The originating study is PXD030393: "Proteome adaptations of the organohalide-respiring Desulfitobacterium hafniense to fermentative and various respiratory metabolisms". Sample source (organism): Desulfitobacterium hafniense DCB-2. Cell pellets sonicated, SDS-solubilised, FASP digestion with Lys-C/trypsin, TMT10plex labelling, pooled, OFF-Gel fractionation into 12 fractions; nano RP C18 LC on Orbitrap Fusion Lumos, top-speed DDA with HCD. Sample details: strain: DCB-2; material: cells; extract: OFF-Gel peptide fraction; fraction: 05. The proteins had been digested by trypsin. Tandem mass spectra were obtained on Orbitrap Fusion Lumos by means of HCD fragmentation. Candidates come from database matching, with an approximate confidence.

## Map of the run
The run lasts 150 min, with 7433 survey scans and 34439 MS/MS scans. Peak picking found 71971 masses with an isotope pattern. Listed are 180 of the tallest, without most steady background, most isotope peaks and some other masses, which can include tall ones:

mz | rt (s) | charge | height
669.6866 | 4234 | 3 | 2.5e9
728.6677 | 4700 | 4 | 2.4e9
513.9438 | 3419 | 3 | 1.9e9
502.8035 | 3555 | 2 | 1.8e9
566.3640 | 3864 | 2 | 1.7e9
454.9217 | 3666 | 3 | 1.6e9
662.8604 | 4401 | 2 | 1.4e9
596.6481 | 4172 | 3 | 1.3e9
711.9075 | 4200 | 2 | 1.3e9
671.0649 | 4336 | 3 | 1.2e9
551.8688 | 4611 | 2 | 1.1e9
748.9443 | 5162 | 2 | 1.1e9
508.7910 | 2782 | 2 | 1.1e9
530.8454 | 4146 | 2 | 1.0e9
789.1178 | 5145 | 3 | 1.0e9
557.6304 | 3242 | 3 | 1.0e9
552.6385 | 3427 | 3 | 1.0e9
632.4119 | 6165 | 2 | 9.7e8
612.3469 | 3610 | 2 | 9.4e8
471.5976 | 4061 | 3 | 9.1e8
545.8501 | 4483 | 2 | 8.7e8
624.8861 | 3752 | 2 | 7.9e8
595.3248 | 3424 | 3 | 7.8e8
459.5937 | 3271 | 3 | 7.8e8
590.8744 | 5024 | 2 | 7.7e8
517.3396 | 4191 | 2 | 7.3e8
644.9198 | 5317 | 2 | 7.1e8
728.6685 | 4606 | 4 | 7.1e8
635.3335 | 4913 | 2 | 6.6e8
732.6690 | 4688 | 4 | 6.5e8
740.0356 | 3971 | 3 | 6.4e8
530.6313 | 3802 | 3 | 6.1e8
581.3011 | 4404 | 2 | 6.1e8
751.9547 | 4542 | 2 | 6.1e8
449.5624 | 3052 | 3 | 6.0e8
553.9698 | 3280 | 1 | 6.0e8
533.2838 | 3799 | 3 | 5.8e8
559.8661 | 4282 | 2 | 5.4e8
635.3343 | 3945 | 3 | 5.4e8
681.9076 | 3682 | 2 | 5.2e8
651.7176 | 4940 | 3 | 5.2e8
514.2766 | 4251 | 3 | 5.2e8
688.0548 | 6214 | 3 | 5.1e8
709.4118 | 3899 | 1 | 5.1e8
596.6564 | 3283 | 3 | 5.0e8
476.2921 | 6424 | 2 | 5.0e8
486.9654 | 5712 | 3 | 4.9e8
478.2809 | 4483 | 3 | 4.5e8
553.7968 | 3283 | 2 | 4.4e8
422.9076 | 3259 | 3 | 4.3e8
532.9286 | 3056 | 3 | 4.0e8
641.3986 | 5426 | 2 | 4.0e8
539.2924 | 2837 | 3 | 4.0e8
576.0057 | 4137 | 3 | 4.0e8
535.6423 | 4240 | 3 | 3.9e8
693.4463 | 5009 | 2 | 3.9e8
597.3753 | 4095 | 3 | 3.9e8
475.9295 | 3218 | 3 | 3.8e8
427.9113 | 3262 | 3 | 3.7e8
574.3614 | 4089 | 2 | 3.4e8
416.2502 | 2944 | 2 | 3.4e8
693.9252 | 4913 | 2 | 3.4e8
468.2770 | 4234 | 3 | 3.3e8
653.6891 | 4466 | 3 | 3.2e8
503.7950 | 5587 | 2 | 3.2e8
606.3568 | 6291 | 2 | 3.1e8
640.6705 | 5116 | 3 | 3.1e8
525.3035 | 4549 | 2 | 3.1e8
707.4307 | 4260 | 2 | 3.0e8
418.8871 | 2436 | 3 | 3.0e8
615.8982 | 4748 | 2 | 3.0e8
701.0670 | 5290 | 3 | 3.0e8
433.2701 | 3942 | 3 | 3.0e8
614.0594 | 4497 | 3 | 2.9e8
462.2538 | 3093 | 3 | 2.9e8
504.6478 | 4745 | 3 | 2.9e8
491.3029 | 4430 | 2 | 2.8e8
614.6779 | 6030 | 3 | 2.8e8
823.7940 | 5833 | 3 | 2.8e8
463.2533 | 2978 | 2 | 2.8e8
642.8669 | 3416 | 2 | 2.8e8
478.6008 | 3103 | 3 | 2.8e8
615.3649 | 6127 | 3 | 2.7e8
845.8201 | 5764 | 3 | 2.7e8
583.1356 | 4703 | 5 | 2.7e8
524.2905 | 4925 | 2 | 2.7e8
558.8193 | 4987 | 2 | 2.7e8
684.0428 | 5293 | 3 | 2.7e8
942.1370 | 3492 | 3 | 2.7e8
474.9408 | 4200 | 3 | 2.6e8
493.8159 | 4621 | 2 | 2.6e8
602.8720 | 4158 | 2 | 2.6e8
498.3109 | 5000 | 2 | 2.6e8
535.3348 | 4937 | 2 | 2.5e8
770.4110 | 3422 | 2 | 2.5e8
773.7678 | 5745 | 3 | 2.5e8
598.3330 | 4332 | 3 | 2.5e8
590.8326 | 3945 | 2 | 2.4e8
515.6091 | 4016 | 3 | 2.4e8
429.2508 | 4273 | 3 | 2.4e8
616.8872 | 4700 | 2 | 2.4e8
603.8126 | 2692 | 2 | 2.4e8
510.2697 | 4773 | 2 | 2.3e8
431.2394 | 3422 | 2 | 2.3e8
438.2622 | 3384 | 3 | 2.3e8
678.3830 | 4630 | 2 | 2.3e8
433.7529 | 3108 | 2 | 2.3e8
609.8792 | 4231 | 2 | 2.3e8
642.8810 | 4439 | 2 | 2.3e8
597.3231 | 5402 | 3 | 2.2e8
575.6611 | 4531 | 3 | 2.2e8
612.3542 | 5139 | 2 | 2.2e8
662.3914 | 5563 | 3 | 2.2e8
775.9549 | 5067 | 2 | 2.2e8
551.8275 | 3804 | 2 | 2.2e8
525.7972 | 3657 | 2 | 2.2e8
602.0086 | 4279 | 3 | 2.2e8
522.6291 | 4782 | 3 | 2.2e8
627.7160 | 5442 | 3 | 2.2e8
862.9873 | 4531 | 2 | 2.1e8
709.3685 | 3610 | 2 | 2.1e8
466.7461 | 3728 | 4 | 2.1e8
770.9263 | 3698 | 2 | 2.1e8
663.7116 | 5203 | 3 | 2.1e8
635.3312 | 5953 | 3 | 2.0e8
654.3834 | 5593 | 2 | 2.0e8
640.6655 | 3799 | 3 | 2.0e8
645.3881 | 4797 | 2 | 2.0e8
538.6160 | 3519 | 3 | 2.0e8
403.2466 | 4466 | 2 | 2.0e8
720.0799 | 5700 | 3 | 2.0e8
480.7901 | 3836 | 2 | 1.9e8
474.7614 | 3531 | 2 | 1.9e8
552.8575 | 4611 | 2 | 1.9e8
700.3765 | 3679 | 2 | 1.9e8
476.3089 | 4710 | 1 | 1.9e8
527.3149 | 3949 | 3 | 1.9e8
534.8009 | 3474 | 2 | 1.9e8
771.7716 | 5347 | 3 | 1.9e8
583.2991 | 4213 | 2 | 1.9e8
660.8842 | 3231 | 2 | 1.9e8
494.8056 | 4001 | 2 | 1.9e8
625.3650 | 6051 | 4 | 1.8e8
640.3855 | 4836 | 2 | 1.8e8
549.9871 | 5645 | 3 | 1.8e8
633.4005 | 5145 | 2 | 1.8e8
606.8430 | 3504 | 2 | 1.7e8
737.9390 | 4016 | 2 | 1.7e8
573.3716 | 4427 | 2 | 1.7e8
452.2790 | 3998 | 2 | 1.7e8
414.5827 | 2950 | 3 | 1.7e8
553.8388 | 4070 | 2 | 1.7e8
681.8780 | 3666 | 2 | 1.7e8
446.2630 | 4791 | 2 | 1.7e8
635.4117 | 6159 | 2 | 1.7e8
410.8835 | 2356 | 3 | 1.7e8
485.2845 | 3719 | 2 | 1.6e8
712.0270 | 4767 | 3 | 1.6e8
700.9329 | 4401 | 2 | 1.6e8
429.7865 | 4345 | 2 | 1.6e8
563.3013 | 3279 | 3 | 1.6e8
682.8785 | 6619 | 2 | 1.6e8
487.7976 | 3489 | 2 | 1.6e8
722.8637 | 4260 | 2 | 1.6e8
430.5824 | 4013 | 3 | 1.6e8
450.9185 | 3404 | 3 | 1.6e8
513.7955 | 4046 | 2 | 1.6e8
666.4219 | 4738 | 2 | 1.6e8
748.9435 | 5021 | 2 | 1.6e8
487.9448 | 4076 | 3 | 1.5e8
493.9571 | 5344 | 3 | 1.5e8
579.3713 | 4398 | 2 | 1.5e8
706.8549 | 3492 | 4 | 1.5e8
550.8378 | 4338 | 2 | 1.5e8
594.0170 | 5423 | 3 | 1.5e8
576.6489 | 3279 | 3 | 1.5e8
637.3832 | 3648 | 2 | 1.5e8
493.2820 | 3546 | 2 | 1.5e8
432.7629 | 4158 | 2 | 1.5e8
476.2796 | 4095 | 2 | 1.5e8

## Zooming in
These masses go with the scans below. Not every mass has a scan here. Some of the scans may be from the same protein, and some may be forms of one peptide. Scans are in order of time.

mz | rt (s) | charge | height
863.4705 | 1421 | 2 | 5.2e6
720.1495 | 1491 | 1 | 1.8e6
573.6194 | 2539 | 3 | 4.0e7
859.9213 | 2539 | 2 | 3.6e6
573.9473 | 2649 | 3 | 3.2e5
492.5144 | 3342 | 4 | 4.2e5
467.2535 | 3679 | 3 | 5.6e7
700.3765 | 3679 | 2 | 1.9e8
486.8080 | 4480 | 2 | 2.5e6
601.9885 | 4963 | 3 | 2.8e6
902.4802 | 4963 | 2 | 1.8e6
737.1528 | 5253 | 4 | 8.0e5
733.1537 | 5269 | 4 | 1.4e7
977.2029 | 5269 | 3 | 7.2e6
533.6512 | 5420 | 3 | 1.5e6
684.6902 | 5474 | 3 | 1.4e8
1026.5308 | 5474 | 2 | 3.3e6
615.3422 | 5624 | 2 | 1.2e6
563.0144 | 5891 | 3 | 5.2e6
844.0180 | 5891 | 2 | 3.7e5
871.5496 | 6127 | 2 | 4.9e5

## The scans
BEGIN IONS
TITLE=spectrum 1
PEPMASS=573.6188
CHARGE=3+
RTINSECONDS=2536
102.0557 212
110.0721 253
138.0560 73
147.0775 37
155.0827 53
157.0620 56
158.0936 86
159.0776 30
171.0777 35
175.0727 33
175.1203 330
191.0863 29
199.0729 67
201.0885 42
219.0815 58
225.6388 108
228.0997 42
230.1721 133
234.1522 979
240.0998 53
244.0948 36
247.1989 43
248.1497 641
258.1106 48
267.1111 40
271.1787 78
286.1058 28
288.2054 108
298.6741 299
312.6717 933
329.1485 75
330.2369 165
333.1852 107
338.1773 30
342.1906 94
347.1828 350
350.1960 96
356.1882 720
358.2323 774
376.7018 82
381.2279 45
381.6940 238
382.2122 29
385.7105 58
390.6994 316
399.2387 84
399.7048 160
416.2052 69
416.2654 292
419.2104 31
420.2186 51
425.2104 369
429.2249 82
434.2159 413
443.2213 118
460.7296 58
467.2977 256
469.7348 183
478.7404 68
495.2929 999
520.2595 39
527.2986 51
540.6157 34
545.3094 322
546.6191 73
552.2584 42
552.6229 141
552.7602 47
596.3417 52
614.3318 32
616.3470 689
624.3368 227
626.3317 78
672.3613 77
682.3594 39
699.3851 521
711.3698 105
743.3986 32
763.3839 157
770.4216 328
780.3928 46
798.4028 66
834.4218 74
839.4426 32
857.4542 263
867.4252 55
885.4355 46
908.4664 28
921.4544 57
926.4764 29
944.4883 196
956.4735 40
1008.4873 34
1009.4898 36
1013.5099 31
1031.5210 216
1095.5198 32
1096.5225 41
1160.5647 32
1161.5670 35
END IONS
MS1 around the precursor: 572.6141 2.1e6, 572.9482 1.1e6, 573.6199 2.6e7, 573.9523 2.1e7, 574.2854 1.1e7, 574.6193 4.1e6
Annotation: y_1 +R (175.1203) | y_2 +L (288.2054) | y_3 +Q (416.2654) | y_4 +E (545.3094) | y_5 +A (616.3470) | y_6 +M(ox) (763.3839) | y_7 +A (834.4218) | y_8 +S (921.4544) | y_9 +S (1008.4873) | y_10 +S (1095.5198) | b_1 +(tmt)-Q (358.2323) | b_2 +H (495.2929) | b_2²⁺ (248.1497) | b_3 +E (624.3368) | b_3²⁺ (312.6717) | b_4 +S (711.3698) | b_4²⁺ (356.1882) | b_5 +S (798.4028) | b_5²⁺ (399.7048) | b_6 +S (885.4355) | b_6²⁺ (443.2213) | b_7 +A (956.4735) | b_7²⁺ (478.7404) | b_8²⁺ +M(ox) (552.2584) | y_1-NH3 (158.0936) | y_2-NH3 (271.1787) | y_3-NH3 (399.2387) | y_4-H2O (527.2986) | y_6-CH4SO (699.3851) | y_7-CH4SO (770.4216) | y_8-CH4SO (857.4542) | y_9-CH4SO (944.4883) | y_10-CH4SO (1031.5210) | y_11-CH4SO (1160.5647) | b_4-H2O²⁺ (347.1828) | b_5-H2O (780.3928) | b_5-H2O²⁺ (390.6994) | b_6-H2O (867.4252) | b_6-H2O²⁺ (434.2159) | b_7-H2O²⁺ (469.7348) | a_1 (330.2369) | a_2 (467.2977) | a_3 (596.3417) | int. SS-CO (147.0775) | int. SS-H2O (157.0620) | int. SA (159.0776) | int. SS (175.0727) | int. AM(ox)-CO (191.0863) | int. AE (201.0885) | int. AM(ox) (219.0815) | int. EQ-H2O (240.0998) | int. EQ (258.1106) | int. HE (267.1111) | int. AEQ (329.1485) | immonium E (102.0557) | immonium H (110.0721) | intact tag (230.1721) | b_8²⁺ 13C (552.7602) | y_9 13C (1009.4898) | y_10 13C (1096.5225) | y_11-CH4SO 13C (1161.5670)
Match: (tmt)-QHESSSAM(ox)AEQLR [very high]

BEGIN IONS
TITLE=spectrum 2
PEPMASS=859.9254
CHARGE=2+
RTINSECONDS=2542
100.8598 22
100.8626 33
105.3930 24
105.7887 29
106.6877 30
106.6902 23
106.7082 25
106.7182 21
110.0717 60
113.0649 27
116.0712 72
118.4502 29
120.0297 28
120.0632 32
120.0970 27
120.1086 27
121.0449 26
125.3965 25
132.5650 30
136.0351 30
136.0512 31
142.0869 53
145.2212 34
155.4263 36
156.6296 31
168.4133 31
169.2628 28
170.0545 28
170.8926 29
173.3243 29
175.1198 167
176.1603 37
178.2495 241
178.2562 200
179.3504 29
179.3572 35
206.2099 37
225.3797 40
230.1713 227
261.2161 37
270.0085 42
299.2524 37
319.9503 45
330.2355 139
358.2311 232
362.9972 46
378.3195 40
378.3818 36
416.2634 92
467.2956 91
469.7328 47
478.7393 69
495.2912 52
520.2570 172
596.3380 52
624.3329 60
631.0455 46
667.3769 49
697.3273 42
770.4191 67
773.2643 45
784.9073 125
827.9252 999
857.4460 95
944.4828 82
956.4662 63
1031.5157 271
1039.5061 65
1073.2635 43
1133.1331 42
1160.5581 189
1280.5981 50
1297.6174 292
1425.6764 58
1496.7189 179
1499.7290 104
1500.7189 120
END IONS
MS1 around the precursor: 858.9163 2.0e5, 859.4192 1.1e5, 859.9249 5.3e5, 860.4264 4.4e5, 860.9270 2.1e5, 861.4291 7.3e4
The same neutral mass as scan 1, in a different charge state and at about the same time. Recurring here: scan 1's b_1, b_2, b_3, b_7, b_7²⁺, y_1 and y_3.
Annotation: y_1 +R (175.1198) | y_3 +QL (416.2634) | b_1 +(tmt)-Q (358.2311) | b_2 +H (495.2912) | b_3 +E (624.3329) | b_7 (956.4662) | b_7²⁺ (478.7393) | y_7-CH4SO (770.4191) | y_8-CH4SO (857.4460) | y_9-CH4SO (944.4828) | y_10-CH4SO (1031.5157) | y_11-CH4SO (1160.5581) | y_12-CH4SO (1297.6174) | b_7-H2O²⁺ (469.7328) | b_8-CH4SO (1039.5061) | a_1 (330.2355) | a_2 (467.2956) | a_3 (596.3380) | precursor-CH4SO²⁺ (827.9252) | immonium H (110.0717) | intact tag (230.1713)
Match: (tmt)-QHESSSAM(ox)AEQLR [very high]

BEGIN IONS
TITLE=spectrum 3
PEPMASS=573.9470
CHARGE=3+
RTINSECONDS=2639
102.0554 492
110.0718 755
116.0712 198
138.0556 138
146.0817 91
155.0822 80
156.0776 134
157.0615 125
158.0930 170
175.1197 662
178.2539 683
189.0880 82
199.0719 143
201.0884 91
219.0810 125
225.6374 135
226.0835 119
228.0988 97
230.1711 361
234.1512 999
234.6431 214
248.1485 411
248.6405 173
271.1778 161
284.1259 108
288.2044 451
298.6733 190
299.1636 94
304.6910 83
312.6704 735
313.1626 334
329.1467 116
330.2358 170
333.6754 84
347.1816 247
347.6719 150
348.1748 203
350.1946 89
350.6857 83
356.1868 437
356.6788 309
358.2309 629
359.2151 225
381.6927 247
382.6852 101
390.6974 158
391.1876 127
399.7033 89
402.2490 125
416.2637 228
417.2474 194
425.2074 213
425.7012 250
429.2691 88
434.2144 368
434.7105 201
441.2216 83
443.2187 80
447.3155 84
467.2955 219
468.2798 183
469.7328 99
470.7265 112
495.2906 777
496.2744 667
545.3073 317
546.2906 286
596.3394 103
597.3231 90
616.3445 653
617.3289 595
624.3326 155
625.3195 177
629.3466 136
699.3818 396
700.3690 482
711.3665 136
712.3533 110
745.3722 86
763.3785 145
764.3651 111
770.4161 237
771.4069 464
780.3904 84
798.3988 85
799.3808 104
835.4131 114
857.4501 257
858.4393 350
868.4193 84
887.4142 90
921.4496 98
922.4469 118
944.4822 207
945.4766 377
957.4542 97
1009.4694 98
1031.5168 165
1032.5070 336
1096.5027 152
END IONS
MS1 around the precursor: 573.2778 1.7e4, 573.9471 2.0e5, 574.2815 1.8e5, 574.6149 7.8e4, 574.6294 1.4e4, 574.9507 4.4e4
Against scan 2, the neutral mass is about 0.98 Da heavier. Shared peaks include that scan's b_1, b_2, b_3 and y_1. Moved by the same mass: scan 2's y_3 to 417.2474.
Annotation: y_1 +R (175.1197) | y_2 +L (288.2044) | y_3 +Q(deam) (417.2474) | y_4 +E (546.2906) | y_5 +A (617.3289) | y_6 +M(ox) (764.3651) | y_6²⁺ (382.6852) | y_9 +SSA (1009.4694) | y_10 +S (1096.5027) | b_1 +(tmt)-Q (358.2309) | b_2 +H (495.2906) | b_2²⁺ (248.1485) | b_3 +E (624.3326) | b_3²⁺ (312.6704) | b_4 +S (711.3665) | b_4²⁺ (356.1868) | b_5 +S (798.3988) | b_5²⁺ (399.7033) | b_6²⁺ +S (443.2187) | y_1-NH3 (158.0930) | y_2-NH3 (271.1778) | y_6-CH4SO (700.3690) | y_6-CH4SO²⁺ (350.6857) | y_7-CH4SO (771.4069) | y_8-CH4SO (858.4393) | y_10-CH4SO (1032.5070) | b_4-H2O²⁺ (347.1816) | b_4-NH3²⁺ (347.6719) | b_5-H2O (780.3904) | b_5-H2O²⁺ (390.6974) | b_5-NH3²⁺ (391.1876) | b_6-H2O²⁺ (434.2144) | b_6-NH3²⁺ (434.7105) | b_7-H2O²⁺ (469.7328) | a_1 (330.2358) | a_2 (467.2955) | a_3 (596.3394) | int. AE (201.0884) | int. AM(ox) (219.0810) | immonium E (102.0554) | immonium H (110.0718) | intact tag (230.1711)
Match: (tmt)-QHESSSAM(ox)AEQ(deam)LR [high]

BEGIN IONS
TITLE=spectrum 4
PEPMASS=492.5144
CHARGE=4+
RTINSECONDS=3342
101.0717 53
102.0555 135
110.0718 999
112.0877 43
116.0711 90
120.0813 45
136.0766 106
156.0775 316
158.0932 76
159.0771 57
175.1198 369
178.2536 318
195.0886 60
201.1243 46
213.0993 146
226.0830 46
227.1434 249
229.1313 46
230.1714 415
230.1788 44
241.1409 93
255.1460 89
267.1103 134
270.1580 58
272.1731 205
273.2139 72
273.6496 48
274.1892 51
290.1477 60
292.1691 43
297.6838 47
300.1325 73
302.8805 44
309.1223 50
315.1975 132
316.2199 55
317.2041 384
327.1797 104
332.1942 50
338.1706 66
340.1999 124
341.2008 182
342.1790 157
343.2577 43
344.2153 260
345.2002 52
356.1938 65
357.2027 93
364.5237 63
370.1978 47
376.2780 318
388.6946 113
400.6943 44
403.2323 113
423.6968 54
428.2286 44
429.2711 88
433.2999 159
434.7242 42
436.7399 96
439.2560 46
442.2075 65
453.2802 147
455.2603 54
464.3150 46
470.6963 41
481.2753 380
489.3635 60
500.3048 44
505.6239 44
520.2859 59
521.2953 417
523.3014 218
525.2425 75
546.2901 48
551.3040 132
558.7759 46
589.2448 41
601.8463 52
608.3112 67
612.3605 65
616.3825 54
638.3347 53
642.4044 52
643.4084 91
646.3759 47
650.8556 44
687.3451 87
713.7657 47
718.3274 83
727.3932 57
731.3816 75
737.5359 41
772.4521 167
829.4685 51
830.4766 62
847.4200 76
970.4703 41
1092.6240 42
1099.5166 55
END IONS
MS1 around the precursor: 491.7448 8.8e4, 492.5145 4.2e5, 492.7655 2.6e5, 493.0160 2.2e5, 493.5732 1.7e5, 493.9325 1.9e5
Annotation: y_1 +R (175.1198) | y_5²⁺ (315.1975) | y_7²⁺ +QD (436.7399) | y_9²⁺ +ED (558.7759) | y_10²⁺ +V (608.3112) | y_12²⁺ +SA (687.3451) | b_1 +(tmt)-N (344.2153) | b_2 +H (481.2753) | b_2²⁺ (241.1409) | b_3²⁺ +L (297.6838) | b_4²⁺ +S (341.2008) | y_1-NH3 (158.0932) | y_5-NH3 (612.3605) | y_6-NH3 (727.3932) | y_7-NH3²⁺ (428.2286) | y_8-NH3 (970.4703) | y_9-NH3 (1099.5166) | b_4-H2O²⁺ (332.1942) | a_1 (316.2199) | a_2 (453.2802) | immonium Q (101.0717) | immonium E (102.0555) | immonium H (110.0718) | immonium R-NH3 (112.0877) | intact tag (230.1714)
Match: (tmt)-NHLSAVEDQDANRLR [very high]

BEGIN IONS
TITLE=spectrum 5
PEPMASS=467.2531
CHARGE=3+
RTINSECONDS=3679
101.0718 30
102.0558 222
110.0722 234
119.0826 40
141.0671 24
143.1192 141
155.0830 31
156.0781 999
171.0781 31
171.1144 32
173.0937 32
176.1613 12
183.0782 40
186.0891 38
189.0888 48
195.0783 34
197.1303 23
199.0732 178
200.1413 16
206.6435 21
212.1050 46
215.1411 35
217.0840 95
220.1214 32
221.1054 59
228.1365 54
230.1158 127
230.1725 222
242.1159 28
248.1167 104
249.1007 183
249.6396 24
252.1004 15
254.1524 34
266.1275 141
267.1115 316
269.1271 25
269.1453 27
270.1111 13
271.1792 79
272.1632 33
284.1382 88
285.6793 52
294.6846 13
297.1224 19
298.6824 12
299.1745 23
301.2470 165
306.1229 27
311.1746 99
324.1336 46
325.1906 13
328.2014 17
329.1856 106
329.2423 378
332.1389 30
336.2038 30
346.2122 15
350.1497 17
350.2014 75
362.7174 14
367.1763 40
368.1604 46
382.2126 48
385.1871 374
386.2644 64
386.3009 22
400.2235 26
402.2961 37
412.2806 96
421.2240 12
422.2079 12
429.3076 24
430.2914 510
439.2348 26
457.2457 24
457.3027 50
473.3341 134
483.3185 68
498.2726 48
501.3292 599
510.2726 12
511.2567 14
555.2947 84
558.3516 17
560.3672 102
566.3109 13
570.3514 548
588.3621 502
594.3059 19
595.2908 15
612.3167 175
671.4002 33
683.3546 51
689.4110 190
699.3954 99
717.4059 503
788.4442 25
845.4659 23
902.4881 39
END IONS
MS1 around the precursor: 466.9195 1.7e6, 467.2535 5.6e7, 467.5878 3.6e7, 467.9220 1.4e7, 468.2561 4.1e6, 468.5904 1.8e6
Annotation: y_1 +H (156.0781) | y_2 +Q (284.1382) | y_3 +T (385.1871) | y_4 +I (498.2726) | y_4²⁺ (249.6396) | y_5 +G (555.2947) | y_6 +G (612.3167) | y_7 +A (683.3546) | b_1 +(tmt)-V (329.2423) | b_2 +T (430.2914) | b_3 +A (501.3292) | b_4 +S (588.3621) | b_5 +E (717.4059) | b_6 +A (788.4442) | b_7 +G (845.4659) | b_8 +G (902.4881) | y_2-H2O (266.1275) | y_2-NH3 (267.1115) | y_3-H2O (367.1763) | y_3-NH3 (368.1604) | y_5-H2O²⁺ (269.1453) | y_6-H2O (594.3059) | y_6-NH3 (595.2908) | b_2-H2O (412.2806) | b_3-H2O (483.3185) | b_4-H2O (570.3514) | b_5-H2O (699.3954) | a_1 (301.2470) | a_2 (402.2961) | a_3 (473.3341) | a_4 (560.3672) | a_5 (689.4110) | int. GI-CO (143.1192) | int. TA-H2O (155.0830) | int. GI (171.1144) | int. TA (173.0937) | int. AGG (186.0891) | int. SE-CO (189.0888) | int. IT-H2O (197.1303) | int. SE-H2O (199.0732) | int. TQ-H2O (212.1050) | int. IT (215.1411) | int. SE (217.0840) | int. GGI (228.1365) | int. TQ (230.1158) | int. GIT-H2O (254.1524) | int. GIT (272.1632) | int. AGGI (299.1745) | int. GGIT (329.1856) | int. GITQ (400.2235) | immonium Q (101.0718) | immonium E (102.0558) | immonium H (110.0722) | intact tag (230.1725)
Match: (tmt)-VTASEAGGITQH [very high]

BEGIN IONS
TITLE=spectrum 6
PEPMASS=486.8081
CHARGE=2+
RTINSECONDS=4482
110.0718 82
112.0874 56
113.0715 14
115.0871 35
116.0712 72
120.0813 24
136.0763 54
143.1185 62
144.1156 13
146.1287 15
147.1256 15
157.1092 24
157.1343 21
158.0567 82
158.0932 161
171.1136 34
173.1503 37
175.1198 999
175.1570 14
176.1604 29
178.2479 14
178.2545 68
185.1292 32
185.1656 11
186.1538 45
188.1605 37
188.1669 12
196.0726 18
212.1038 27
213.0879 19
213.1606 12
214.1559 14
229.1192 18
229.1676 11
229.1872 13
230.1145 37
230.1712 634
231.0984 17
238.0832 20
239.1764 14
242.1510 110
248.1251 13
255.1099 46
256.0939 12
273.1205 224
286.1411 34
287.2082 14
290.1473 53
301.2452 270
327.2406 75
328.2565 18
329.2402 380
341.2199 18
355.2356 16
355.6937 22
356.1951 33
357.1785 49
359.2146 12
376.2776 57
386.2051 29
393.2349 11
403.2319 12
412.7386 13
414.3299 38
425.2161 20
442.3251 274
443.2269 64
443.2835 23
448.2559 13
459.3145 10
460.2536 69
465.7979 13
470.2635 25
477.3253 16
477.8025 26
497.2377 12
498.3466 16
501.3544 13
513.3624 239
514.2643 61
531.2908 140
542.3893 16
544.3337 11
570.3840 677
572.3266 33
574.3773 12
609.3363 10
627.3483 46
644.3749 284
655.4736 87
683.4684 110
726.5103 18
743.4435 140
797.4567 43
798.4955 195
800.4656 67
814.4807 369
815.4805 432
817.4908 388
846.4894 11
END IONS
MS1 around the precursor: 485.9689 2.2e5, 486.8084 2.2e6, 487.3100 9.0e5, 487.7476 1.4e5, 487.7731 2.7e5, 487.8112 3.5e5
Annotation: y_1 +R (175.1198) | y_2 +D (290.1473) | y_3 +I (403.2319) | y_4 +G (460.2536) | y_5 +A (531.2908) | y_6 +L (644.3749) | b_1 +(tmt)-V (329.2402) | b_2 +L (442.3251) | b_3 +A (513.3624) | b_4 +G (570.3840) | b_5 +I (683.4684) | b_6 +D (798.4955) | y_1-H2O (157.1092) | y_1-NH3 (158.0932) | y_2-NH3 (273.1205) | y_3-NH3 (386.2051) | y_4-NH3 (443.2269) | y_5-NH3 (514.2643) | y_6-NH3 (627.3483) | a_1 (301.2452) | a_2 (414.3299) | a_4 (542.3893) | a_5 (655.4736) | precursor-H2O²⁺ (477.8025) | int. GI-CO (143.1185) | int. LA-CO (157.1343) | int. GI (171.1136) | int. LA (185.1292) | int. ID (229.1192) | int. LAG (242.1510) | int. GID (286.1411) | int. LAGI (355.2356) | int. AGID (357.1785) | immonium R-NH3 (112.0874) | intact tag (230.1712)
Match: (tmt)-VLAGIDR [very high]

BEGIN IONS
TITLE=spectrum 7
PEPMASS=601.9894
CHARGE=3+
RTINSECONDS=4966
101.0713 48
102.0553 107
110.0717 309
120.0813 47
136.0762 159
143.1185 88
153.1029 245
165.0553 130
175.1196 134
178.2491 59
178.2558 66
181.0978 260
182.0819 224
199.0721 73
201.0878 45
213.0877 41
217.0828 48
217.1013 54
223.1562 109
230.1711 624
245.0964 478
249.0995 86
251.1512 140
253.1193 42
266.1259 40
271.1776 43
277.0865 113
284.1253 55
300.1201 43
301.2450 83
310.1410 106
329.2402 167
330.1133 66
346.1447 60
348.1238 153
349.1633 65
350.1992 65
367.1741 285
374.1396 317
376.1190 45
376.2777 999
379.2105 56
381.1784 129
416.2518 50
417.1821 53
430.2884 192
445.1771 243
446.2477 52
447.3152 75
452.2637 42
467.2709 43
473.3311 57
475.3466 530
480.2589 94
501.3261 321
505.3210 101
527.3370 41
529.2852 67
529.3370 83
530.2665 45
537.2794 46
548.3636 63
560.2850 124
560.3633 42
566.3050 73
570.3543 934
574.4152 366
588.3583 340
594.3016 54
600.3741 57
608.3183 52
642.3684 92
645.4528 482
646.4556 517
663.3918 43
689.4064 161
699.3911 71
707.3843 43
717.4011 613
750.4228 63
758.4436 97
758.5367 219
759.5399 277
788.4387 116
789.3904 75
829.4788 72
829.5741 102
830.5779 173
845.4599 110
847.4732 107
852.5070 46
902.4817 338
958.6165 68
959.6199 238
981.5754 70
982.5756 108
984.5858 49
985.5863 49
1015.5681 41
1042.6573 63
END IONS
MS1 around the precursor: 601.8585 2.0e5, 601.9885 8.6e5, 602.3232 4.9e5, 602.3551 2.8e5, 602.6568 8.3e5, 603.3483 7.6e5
Compared with scan 5, this peptide measures about 404.21 Da heavier. Recurring here: scan 5's b_1, b_2, b_3, b_4, b_5, b_6, b_7 and b_8. Shifted by that mass: that scan's y_1 to 560.2850 (y_5 here), y_3 to 789.3904 (y_7 here).
Annotation: y_1 +Y (182.0819) | y_2 +A (253.1193) | y_3 +G (310.1410) | y_5 +HI (560.2850) | y_7 +TQ (789.3904) | b_1 +(tmt)-V (329.2402) | b_2 +T (430.2884) | b_3 +A (501.3261) | b_4 +S (588.3583) | b_5 +E (717.4011) | b_6 +A (788.4387) | b_7 +G (845.4599) | b_8 +G (902.4817) | b_9 +I (1015.5681) | b_5-H2O (699.3911) | a_1 (301.2450) | a_3 (473.3311) | a_4 (560.3633) | a_5 (689.4064) | int. TQH-H2O (349.1633) | int. TQH (367.1741) | int. QHI (379.2105) | int. ITQH (480.2589) | immonium Q (101.0713) | immonium E (102.0553) | immonium H (110.0717) | immonium Y (136.0762) | intact tag (230.1711)
Match: (tmt)-VTASEAGGITQHIGAY [very high]

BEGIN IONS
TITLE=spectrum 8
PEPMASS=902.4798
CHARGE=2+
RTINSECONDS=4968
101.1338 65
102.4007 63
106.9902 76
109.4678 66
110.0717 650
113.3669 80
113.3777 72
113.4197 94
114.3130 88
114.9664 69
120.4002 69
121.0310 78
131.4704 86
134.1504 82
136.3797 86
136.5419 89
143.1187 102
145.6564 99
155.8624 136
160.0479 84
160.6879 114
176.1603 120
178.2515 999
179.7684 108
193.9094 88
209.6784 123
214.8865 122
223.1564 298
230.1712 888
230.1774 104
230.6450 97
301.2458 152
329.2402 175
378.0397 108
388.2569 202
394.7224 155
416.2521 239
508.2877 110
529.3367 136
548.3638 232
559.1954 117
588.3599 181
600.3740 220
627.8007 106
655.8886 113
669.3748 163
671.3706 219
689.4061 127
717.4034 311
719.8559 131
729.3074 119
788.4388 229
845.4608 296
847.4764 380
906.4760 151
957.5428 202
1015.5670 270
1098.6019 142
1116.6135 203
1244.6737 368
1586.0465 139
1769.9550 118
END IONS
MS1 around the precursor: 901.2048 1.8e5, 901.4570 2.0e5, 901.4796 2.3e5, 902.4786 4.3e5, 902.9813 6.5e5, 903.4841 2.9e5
The same neutral mass as scan 7, in a different charge state and at about the same time. Recurring here: that scan's b_1, b_4, b_5, b_6, b_7 and b_9.
Annotation: b_1 +(tmt)-V (329.2402) | b_4 +TAS (588.3599) | b_5 +E (717.4034) | b_6 +A (788.4388) | b_7 +G (845.4608) | b_9 +GI (1015.5670) | b_10 +T (1116.6135) | b_11 +Q (1244.6737) | b_10-H2O (1098.6019) | a_1 (301.2458) | a_5 (689.4061) | immonium H (110.0717) | intact tag (230.1712)
Match: (tmt)-VTASEAGGITQHIGAY [very high]

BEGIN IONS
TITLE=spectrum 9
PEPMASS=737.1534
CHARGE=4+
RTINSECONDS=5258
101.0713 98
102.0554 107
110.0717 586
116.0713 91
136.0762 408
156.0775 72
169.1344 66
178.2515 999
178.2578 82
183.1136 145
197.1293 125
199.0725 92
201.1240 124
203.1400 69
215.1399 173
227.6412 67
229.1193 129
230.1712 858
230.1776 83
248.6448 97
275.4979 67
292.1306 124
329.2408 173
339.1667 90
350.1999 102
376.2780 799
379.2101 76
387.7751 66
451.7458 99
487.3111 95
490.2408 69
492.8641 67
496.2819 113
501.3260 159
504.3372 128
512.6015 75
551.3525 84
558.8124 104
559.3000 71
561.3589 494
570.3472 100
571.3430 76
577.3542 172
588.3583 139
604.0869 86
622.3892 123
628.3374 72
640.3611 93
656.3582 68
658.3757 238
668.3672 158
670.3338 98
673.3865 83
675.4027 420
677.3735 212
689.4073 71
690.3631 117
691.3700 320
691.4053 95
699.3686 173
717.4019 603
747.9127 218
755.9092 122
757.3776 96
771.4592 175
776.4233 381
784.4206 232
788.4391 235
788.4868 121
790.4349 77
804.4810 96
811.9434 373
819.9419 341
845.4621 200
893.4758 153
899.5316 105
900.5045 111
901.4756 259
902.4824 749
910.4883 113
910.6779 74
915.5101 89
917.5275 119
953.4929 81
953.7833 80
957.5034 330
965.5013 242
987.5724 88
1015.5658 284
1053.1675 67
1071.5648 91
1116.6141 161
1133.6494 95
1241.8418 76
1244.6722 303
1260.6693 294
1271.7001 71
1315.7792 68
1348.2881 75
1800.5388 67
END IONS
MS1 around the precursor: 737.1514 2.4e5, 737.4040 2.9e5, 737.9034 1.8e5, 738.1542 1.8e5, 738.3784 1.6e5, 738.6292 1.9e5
Relative to scan 7, this peptide measures about 1141.64 Da heavier. Recurring here: that scan's b_1, b_3, b_4, b_5, b_6, b_7, b_8 and b_9.
Annotation: y_1 +K(tmt) (376.2780) | y_2 +Q (504.3372) | y_3 +G (561.3589) | y_4 +N (675.4027) | y_5 +I (788.4868) | y_6 +E (917.5275) | b_1 +(tmt)-V (329.2408) | b_3 +TA (501.3260) | b_4 +S (588.3583) | b_5 +E (717.4019) | b_6 +A (788.4391) | b_7 +G (845.4621) | b_8 +G (902.4824) | b_9 +I (1015.5658) | b_10 +T (1116.6141) | b_11 +Q (1244.6722) | b_12²⁺ +H(ox) (699.3686) | b_13²⁺ +I (755.9092) | b_14²⁺ +G (784.4206) | b_15²⁺ +A (819.9419) | b_16²⁺ +Y (901.4756) | b_17²⁺ +Q (965.5013) | y_2-NH3 (487.3111) | y_4-NH3 (658.3757) | y_5-NH3 (771.4592) | y_6-NH3 (900.5045) | y_15-NH3²⁺ (957.5034) | b_4-H2O (570.3472) | b_12-H2O²⁺ (690.3631) | a_5 (689.4073) | a_9 (987.5724) | int. IT-H2O (197.1293) | int. VE-CO (201.1240) | int. IT (215.1399) | int. VE (229.1193) | int. YQ (292.1306) | immonium Q (101.0713) | immonium E (102.0554) | immonium H (110.0717) | immonium Y (136.0762) | intact tag (230.1712)
Match: (tmt)-VTASEAGGITQH(ox)IGAYQVEINGQK(tmt) [low]

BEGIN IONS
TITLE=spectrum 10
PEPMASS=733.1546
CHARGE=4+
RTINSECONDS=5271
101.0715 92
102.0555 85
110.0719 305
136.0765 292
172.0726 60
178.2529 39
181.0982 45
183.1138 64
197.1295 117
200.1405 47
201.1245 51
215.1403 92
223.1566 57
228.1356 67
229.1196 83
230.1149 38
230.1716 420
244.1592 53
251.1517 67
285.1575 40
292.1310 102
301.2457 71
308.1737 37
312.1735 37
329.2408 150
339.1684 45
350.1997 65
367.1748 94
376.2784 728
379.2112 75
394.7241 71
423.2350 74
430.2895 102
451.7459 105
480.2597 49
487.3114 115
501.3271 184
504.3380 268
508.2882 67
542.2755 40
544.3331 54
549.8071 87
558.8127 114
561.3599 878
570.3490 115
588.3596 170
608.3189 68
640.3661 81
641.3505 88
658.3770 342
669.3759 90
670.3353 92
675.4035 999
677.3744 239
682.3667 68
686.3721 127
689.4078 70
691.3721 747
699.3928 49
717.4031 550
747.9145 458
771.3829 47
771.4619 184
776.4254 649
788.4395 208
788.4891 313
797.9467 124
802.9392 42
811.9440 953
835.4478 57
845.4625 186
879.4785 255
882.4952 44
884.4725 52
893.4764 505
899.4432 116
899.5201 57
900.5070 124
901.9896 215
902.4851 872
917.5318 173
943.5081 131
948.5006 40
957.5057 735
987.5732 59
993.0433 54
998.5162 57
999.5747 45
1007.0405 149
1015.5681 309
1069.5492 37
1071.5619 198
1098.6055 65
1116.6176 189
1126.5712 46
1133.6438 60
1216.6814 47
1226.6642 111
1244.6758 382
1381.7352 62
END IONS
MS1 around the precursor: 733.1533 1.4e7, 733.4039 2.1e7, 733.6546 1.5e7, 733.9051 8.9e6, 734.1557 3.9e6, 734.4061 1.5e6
Against scan 7, this peptide measures about 1125.64 Da heavier. The peaks in common include scan 7's b_2, b_3, b_4, b_5, b_6, b_7, b_8 and b_9.
Annotation: y_1 +K(tmt) (376.2784) | y_2 +Q (504.3380) | y_3 +G (561.3599) | y_4 +N (675.4035) | y_5 +I (788.4891) | y_6 +E (917.5318) | b_1 +(tmt)-V (329.2408) | b_2 +T (430.2895) | b_3 +A (501.3271) | b_4 +S (588.3596) | b_5 +E (717.4031) | b_6 +A (788.4395) | b_7 +G (845.4625) | b_8 +G (902.4851) | b_9 +I (1015.5681) | b_10 +T (1116.6176) | b_11 +Q (1244.6758) | b_12 +H (1381.7352) | b_12²⁺ (691.3721) | b_13²⁺ +I (747.9145) | b_14²⁺ +G (776.4254) | b_15²⁺ +A (811.9440) | b_16²⁺ +Y (893.4764) | b_17²⁺ +Q (957.5057) | b_18²⁺ +V (1007.0405) | b_19²⁺ +E (1071.5619) | y_2-NH3 (487.3114) | y_2-NH3²⁺ (244.1592) | y_3-NH3 (544.3331) | y_4-NH3 (658.3770) | y_5-NH3 (771.4619) | y_6-H2O (899.5201) | y_6-NH3 (900.5070) | y_7-NH3 (999.5747) | b_4-H2O (570.3490) | b_5-H2O (699.3928) | b_8-H2O (884.4725) | b_10-H2O (1098.6055) | b_11-H2O (1226.6642) | b_12-H2O²⁺ (682.3667) | b_15-H2O²⁺ (802.9392) | b_17-H2O²⁺ (948.5006) | a_1 (301.2457) | a_5 (689.4078) | a_9 (987.5732) | a_11 (1216.6814) | int. NG (172.0726) | int. IT-H2O (197.1295) | int. QV-CO (200.1405) | int. VE-CO (201.1245) | int. IT (215.1403) | int. HI-CO (223.1566) | int. QV (228.1356) | int. VE (229.1196) | int. TQ (230.1149) | int. HI (251.1517) | int. ING (285.1575) | int. YQ (292.1310) | int. HIG (308.1737) | int. TQH (367.1748) | int. QHI (379.2112) | int. ITQH (480.2597) | immonium Q (101.0715) | immonium E (102.0555) | immonium H (110.0719) | immonium Y (136.0765) | intact tag (230.1716)
Match: (tmt)-VTASEAGGITQHIGAYQVEINGQK(tmt) [very high]

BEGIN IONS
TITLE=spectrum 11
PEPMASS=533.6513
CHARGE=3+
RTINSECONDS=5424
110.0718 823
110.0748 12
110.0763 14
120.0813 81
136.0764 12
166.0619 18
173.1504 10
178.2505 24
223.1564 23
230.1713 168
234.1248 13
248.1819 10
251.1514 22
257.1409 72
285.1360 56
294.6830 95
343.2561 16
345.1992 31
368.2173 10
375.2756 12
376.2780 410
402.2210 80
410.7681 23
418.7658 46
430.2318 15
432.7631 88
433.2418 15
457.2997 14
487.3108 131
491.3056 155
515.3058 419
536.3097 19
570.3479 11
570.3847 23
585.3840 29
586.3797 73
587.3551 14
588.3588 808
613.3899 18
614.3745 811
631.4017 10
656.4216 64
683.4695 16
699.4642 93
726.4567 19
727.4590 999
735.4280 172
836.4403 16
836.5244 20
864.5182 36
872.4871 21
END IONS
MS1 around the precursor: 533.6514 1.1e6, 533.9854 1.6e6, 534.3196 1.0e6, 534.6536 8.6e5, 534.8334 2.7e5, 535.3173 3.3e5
Annotation: y_1 +K(tmt) (376.2780) | y_2 +D (491.3056) | y_3 +P (588.3588) | y_3²⁺ (294.6830) | y_4 +F (735.4280) | y_4²⁺ (368.2173) | y_5 +H (872.4871) | b_1 +(tmt)-D (345.1992) | b_2 +G (402.2210) | b_3 +I (515.3058) | b_4 +V (614.3745) | b_5 +L (727.4590) | b_6 +H (864.5182) | b_6²⁺ (432.7631) | y_3-H2O (570.3479) | a_3 (487.3108) | a_4 (586.3797) | a_5 (699.4642) | a_6 (836.5244) | int. LH-CO (223.1564) | int. LH (251.1514) | int. HF-CO (257.1409) | int. HF (285.1360) | immonium H (110.0718) | immonium F (120.0813) | intact tag (230.1713)
Match: (tmt)-DGIVLHFPDK(tmt) [very high]

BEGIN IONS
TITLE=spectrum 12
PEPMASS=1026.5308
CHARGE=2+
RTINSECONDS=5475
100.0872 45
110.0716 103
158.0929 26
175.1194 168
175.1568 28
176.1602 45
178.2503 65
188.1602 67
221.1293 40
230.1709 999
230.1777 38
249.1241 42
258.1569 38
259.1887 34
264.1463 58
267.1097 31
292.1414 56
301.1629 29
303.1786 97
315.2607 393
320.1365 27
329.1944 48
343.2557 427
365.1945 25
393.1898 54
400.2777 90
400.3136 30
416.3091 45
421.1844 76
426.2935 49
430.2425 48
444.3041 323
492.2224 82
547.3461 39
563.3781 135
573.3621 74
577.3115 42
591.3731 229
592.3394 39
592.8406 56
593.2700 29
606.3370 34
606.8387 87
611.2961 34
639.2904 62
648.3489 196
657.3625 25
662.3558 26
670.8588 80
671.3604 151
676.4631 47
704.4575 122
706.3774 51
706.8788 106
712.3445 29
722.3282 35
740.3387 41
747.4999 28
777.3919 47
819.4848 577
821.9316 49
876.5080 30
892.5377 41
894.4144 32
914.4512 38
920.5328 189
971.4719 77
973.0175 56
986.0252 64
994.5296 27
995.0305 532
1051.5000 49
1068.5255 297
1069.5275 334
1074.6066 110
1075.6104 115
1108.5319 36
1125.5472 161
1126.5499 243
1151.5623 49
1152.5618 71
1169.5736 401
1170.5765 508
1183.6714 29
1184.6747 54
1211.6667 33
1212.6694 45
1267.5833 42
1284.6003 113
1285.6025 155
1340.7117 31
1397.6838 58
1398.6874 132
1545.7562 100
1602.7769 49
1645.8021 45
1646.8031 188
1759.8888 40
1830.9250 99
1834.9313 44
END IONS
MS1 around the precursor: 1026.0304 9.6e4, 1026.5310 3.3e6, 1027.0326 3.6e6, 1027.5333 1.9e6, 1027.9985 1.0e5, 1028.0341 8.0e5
Annotation: y_1 +R (175.1194) | y_3 +AM(ox) (393.1898) | y_6 +AFT (712.3445) | b_1 +(tmt)-I (343.2557) | b_2 +T (444.3041) | b_3 +F (591.3731) | b_4 +L (704.4575) | b_5 +D (819.4848) | b_6 +T (920.5328) | b_8 +PG (1074.6066) | b_9 +H (1211.6667) | b_9²⁺ (606.3370) | b_10 +E (1340.7117) | b_10²⁺ (670.8588) | b_11²⁺ +A (706.3774) | y_1-NH3 (158.0929) | y_2-CH4SO (258.1569) | y_3-CH4SO (329.1944) | y_4-CH4SO (430.2425) | y_5-CH4SO (577.3115) | y_6-CH4SO (648.3489) | y_7-CH4SO (777.3919) | y_8-CH4SO (914.4512) | y_9-CH4SO (971.4719) | y_10-CH4SO (1068.5255) | y_11-CH4SO (1169.5736) | y_12-CH4SO (1284.6003) | y_13-CH4SO (1397.6838) | y_15-CH4SO (1645.8021) | b_2-H2O (426.2935) | b_3-H2O (573.3621) | a_1 (315.2607) | a_2 (416.3091) | a_3 (563.3781) | a_4 (676.4631) | a_6 (892.5377) | a_9 (1183.6714) | precursor-CH4SO²⁺ (994.5296) | int. PGH (292.1414) | int. PGHE (421.1844) | int. PGHEA (492.2224) | int. PGHEAF (639.2904) | immonium H (110.0716) | intact tag (230.1709) | y_10-CH4SO 13C (1069.5275) | b_8 13C (1075.6104) | y_11-CH4SO 13C (1170.5765) | b_9 13C (1212.6694) | y_12-CH4SO 13C (1285.6025)
Match: (tmt)-ITFLDTPGHEAFTAM(ox)R [very high]

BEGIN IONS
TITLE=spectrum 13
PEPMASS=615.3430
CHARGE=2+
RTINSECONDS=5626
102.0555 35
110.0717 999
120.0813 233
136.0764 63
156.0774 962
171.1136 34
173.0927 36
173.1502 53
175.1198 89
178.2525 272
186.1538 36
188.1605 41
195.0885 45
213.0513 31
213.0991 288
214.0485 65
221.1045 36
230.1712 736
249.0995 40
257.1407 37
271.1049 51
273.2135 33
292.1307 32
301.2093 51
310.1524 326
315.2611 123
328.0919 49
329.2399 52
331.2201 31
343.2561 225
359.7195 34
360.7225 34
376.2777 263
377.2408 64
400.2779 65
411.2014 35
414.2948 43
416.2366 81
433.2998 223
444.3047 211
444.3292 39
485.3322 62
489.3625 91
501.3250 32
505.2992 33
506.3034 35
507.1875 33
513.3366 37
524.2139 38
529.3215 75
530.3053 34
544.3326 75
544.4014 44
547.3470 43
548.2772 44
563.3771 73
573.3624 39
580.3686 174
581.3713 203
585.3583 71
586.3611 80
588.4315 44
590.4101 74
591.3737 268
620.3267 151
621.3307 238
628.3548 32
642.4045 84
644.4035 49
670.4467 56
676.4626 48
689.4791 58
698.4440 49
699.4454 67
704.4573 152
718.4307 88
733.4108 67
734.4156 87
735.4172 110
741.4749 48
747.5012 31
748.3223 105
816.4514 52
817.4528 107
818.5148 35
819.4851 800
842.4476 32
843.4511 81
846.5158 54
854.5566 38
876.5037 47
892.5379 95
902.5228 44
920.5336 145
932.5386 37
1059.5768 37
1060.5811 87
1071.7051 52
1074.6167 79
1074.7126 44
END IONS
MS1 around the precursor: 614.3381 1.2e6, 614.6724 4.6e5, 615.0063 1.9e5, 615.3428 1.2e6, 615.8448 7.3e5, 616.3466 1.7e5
Compared with scan 12, this peptide measures about 822.38 Da lighter. The peaks in common include that scan's b_1, b_2, b_3, b_4, b_5, b_6 and b_8.
Annotation: y_1 +H (156.0774) | y_2 +G (213.0991) | y_3 +P (310.1524) | y_4 +T (411.2014) | b_1 +(tmt)-I (343.2561) | b_2 +T (444.3047) | b_3 +F (591.3737) | b_4 +L (704.4573) | b_5 +D (819.4851) | b_6 +T (920.5336) | b_8 +PG (1074.6167) | y_2-H2O (195.0885) | b_3-H2O (573.3624) | b_6-H2O (902.5228) | a_1 (315.2611) | a_3 (563.3771) | a_4 (676.4626) | a_6 (892.5379) | immonium H (110.0717) | immonium F (120.0813) | intact tag (230.1712)
Match: (tmt)-ITFLDTPGH [very high]

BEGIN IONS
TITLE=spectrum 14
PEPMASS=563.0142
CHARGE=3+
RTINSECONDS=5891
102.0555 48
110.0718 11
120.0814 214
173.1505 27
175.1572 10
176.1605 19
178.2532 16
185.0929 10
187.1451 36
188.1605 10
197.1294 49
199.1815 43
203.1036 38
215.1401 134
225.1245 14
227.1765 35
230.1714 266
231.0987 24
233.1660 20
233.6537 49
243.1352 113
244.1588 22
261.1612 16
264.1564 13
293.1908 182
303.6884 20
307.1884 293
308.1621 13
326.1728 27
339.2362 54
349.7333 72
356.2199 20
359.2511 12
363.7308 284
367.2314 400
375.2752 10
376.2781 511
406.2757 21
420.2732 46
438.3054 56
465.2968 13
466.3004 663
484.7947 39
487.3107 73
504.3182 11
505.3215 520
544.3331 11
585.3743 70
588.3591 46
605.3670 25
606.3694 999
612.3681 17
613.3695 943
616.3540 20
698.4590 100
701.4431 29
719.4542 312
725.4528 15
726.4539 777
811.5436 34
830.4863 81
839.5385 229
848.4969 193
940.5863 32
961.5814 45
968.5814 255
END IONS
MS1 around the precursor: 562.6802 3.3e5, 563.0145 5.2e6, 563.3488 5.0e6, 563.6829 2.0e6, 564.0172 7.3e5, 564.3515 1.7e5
Annotation: y_1 +K(tmt) (376.2781) | y_2 +E (505.3215) | y_3 +T (606.3694) | y_3²⁺ (303.6884) | y_4 +I (719.4542) | y_5 +E (848.4969) | y_6 +L (961.5814) | b_1 +(tmt)-H (367.2314) | b_2 +V (466.3004) | b_2²⁺ (233.6537) | b_3 +F (613.3695) | b_3²⁺ (307.1884) | b_4 +L (726.4539) | b_4²⁺ (363.7308) | b_5 +L (839.5385) | b_5²⁺ (420.2732) | b_6 +E (968.5814) | b_6²⁺ (484.7947) | y_1-NH3 (359.2511) | y_2-H2O (487.3107) | y_2-H2O²⁺ (244.1588) | y_3-H2O (588.3591) | y_4-H2O (701.4431) | y_5-H2O (830.4863) | a_1 (339.2362) | a_2 (438.3054) | a_3 (585.3743) | a_4 (698.4590) | a_5 (811.5436) | a_6 (940.5863) | int. IT-CO (187.1451) | int. IT-H2O (197.1294) | int. LL-CO (199.1815) | int. TE-CO (203.1036) | int. IT (215.1401) | int. LE-H2O (225.1245) | int. LL (227.1765) | int. TE (231.0987) | int. FL-CO (233.1660) | int. LE (243.1352) | int. FL (261.1612) | int. LLE (356.2199) | immonium E (102.0555) | immonium H (110.0718) | immonium F (120.0814) | intact tag (230.1714)
Match: (tmt)-HVFLLEITEK(tmt) [very high]

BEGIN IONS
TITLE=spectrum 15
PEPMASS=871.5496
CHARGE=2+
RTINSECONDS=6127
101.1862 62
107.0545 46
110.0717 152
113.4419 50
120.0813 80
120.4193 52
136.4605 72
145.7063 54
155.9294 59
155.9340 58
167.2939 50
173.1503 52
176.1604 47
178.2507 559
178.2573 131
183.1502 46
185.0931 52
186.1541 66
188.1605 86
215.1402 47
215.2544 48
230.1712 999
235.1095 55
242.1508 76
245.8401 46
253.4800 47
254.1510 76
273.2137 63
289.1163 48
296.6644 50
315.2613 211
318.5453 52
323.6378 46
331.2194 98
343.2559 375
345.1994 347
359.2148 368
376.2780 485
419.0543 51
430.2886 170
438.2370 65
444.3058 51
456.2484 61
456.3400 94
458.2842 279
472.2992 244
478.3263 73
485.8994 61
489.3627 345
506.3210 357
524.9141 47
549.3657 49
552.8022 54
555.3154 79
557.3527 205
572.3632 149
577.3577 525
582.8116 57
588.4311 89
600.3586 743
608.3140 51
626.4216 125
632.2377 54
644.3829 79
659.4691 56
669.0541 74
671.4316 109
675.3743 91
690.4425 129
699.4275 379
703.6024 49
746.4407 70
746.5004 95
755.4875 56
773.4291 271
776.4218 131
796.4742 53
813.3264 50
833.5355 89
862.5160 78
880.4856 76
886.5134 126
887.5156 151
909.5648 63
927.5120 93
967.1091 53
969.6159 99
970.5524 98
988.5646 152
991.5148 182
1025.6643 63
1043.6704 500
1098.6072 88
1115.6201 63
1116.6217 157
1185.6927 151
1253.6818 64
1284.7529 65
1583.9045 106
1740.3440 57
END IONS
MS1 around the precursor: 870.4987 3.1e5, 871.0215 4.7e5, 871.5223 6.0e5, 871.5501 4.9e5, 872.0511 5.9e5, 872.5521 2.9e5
Annotation: y_1 +K(tmt) (376.2780) | y_2 +L (489.3627) | y_3 +V (588.4311) | y_4 +A (659.4691) | y_5 +S (746.5004) | y_6 +S (833.5355) | y_8 +PI (1043.6704) | b_1 +(tmt)-E (359.2148) | b_2 +I (472.2992) | b_3 +Q (600.3586) | b_4 +V (699.4275) | b_5 +P (796.4742) | b_6 +I (909.5648) | y_8-H2O (1025.6643) | a_1 (331.2194) | a_2 (444.3058) | a_3 (572.3632) | a_4 (671.4316) | int. PISSA (456.2484) | int. PISSAV (555.3154) | intact tag (230.1712)
Match: (tmt)-EIQVPISSAVLK(tmt) [very high]

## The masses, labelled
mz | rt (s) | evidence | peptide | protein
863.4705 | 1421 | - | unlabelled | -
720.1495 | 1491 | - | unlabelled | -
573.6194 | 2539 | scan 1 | (tmt)-QHESSSAM(ox)AEQLR | Phage shock protein A, PspA (B8G2I5)
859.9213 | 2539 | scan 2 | (tmt)-QHESSSAM(ox)AEQLR | Phage shock protein A, PspA (B8G2I5)
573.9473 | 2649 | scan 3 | (tmt)-QHESSSAM(ox)AEQ(deam)LR | Phage shock protein A, PspA (B8G2I5)
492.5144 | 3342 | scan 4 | (tmt)-NHLSAVEDQDANRLR | infB
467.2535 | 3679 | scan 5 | (tmt)-VTASEAGGITQH | infB
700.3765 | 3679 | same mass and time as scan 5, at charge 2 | (tmt)-VTASEAGGITQH | infB
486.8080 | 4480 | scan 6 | (tmt)-VLAGIDR | Type I-B CRISPR-associated protein Cas8b/Csh1 (B8FSG5)
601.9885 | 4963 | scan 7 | (tmt)-VTASEAGGITQHIGAY | infB
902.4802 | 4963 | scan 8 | (tmt)-VTASEAGGITQHIGAY | infB
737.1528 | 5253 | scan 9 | (tmt)-VTASEAGGITQH(ox)IGAYQVEINGQK(tmt) (uncertain) | infB, if the peptide is right
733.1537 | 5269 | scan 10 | (tmt)-VTASEAGGITQHIGAYQVEINGQK(tmt) | infB
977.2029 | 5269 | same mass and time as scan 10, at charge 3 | (tmt)-VTASEAGGITQHIGAYQVEINGQK(tmt) | infB
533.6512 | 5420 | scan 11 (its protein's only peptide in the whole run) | (tmt)-DGIVLHFPDK(tmt) | 4Fe-4S ferredoxin iron-sulfur binding domain protein (B8FUX2) (rests on one peptide)
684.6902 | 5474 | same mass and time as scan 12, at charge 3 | (tmt)-ITFLDTPGHEAFTAM(ox)R | infB
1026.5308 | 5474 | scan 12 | (tmt)-ITFLDTPGHEAFTAM(ox)R | infB
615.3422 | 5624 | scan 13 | (tmt)-ITFLDTPGH | infB
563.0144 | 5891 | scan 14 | (tmt)-HVFLLEITEK(tmt) | Type I-B CRISPR-associated protein Cas8b/Csh1 (B8FSG5)
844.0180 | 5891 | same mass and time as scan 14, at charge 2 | (tmt)-HVFLLEITEK(tmt) | Type I-B CRISPR-associated protein Cas8b/Csh1 (B8FSG5)
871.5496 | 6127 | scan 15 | (tmt)-EIQVPISSAVLK(tmt) | Type I-B CRISPR-associated protein Cas8b/Csh1 (B8FSG5)

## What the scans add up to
- Scans 4, 5, 7, 8, 10, 12 and 13: 6 peptides of Translation initiation factor IF-2 (infB, Q24UI6). These scans cover residues 32-46 and 498-537 of its 971 residues. Scan 9 may belong here too.
- Scans 6, 14 and 15: 3 peptides of Type I-B CRISPR-associated protein Cas8b/Csh1 (Dhaf_3939, B8FSG5). These scans cover residues 41-50, 297-308 and 372-378 of its 685 residues.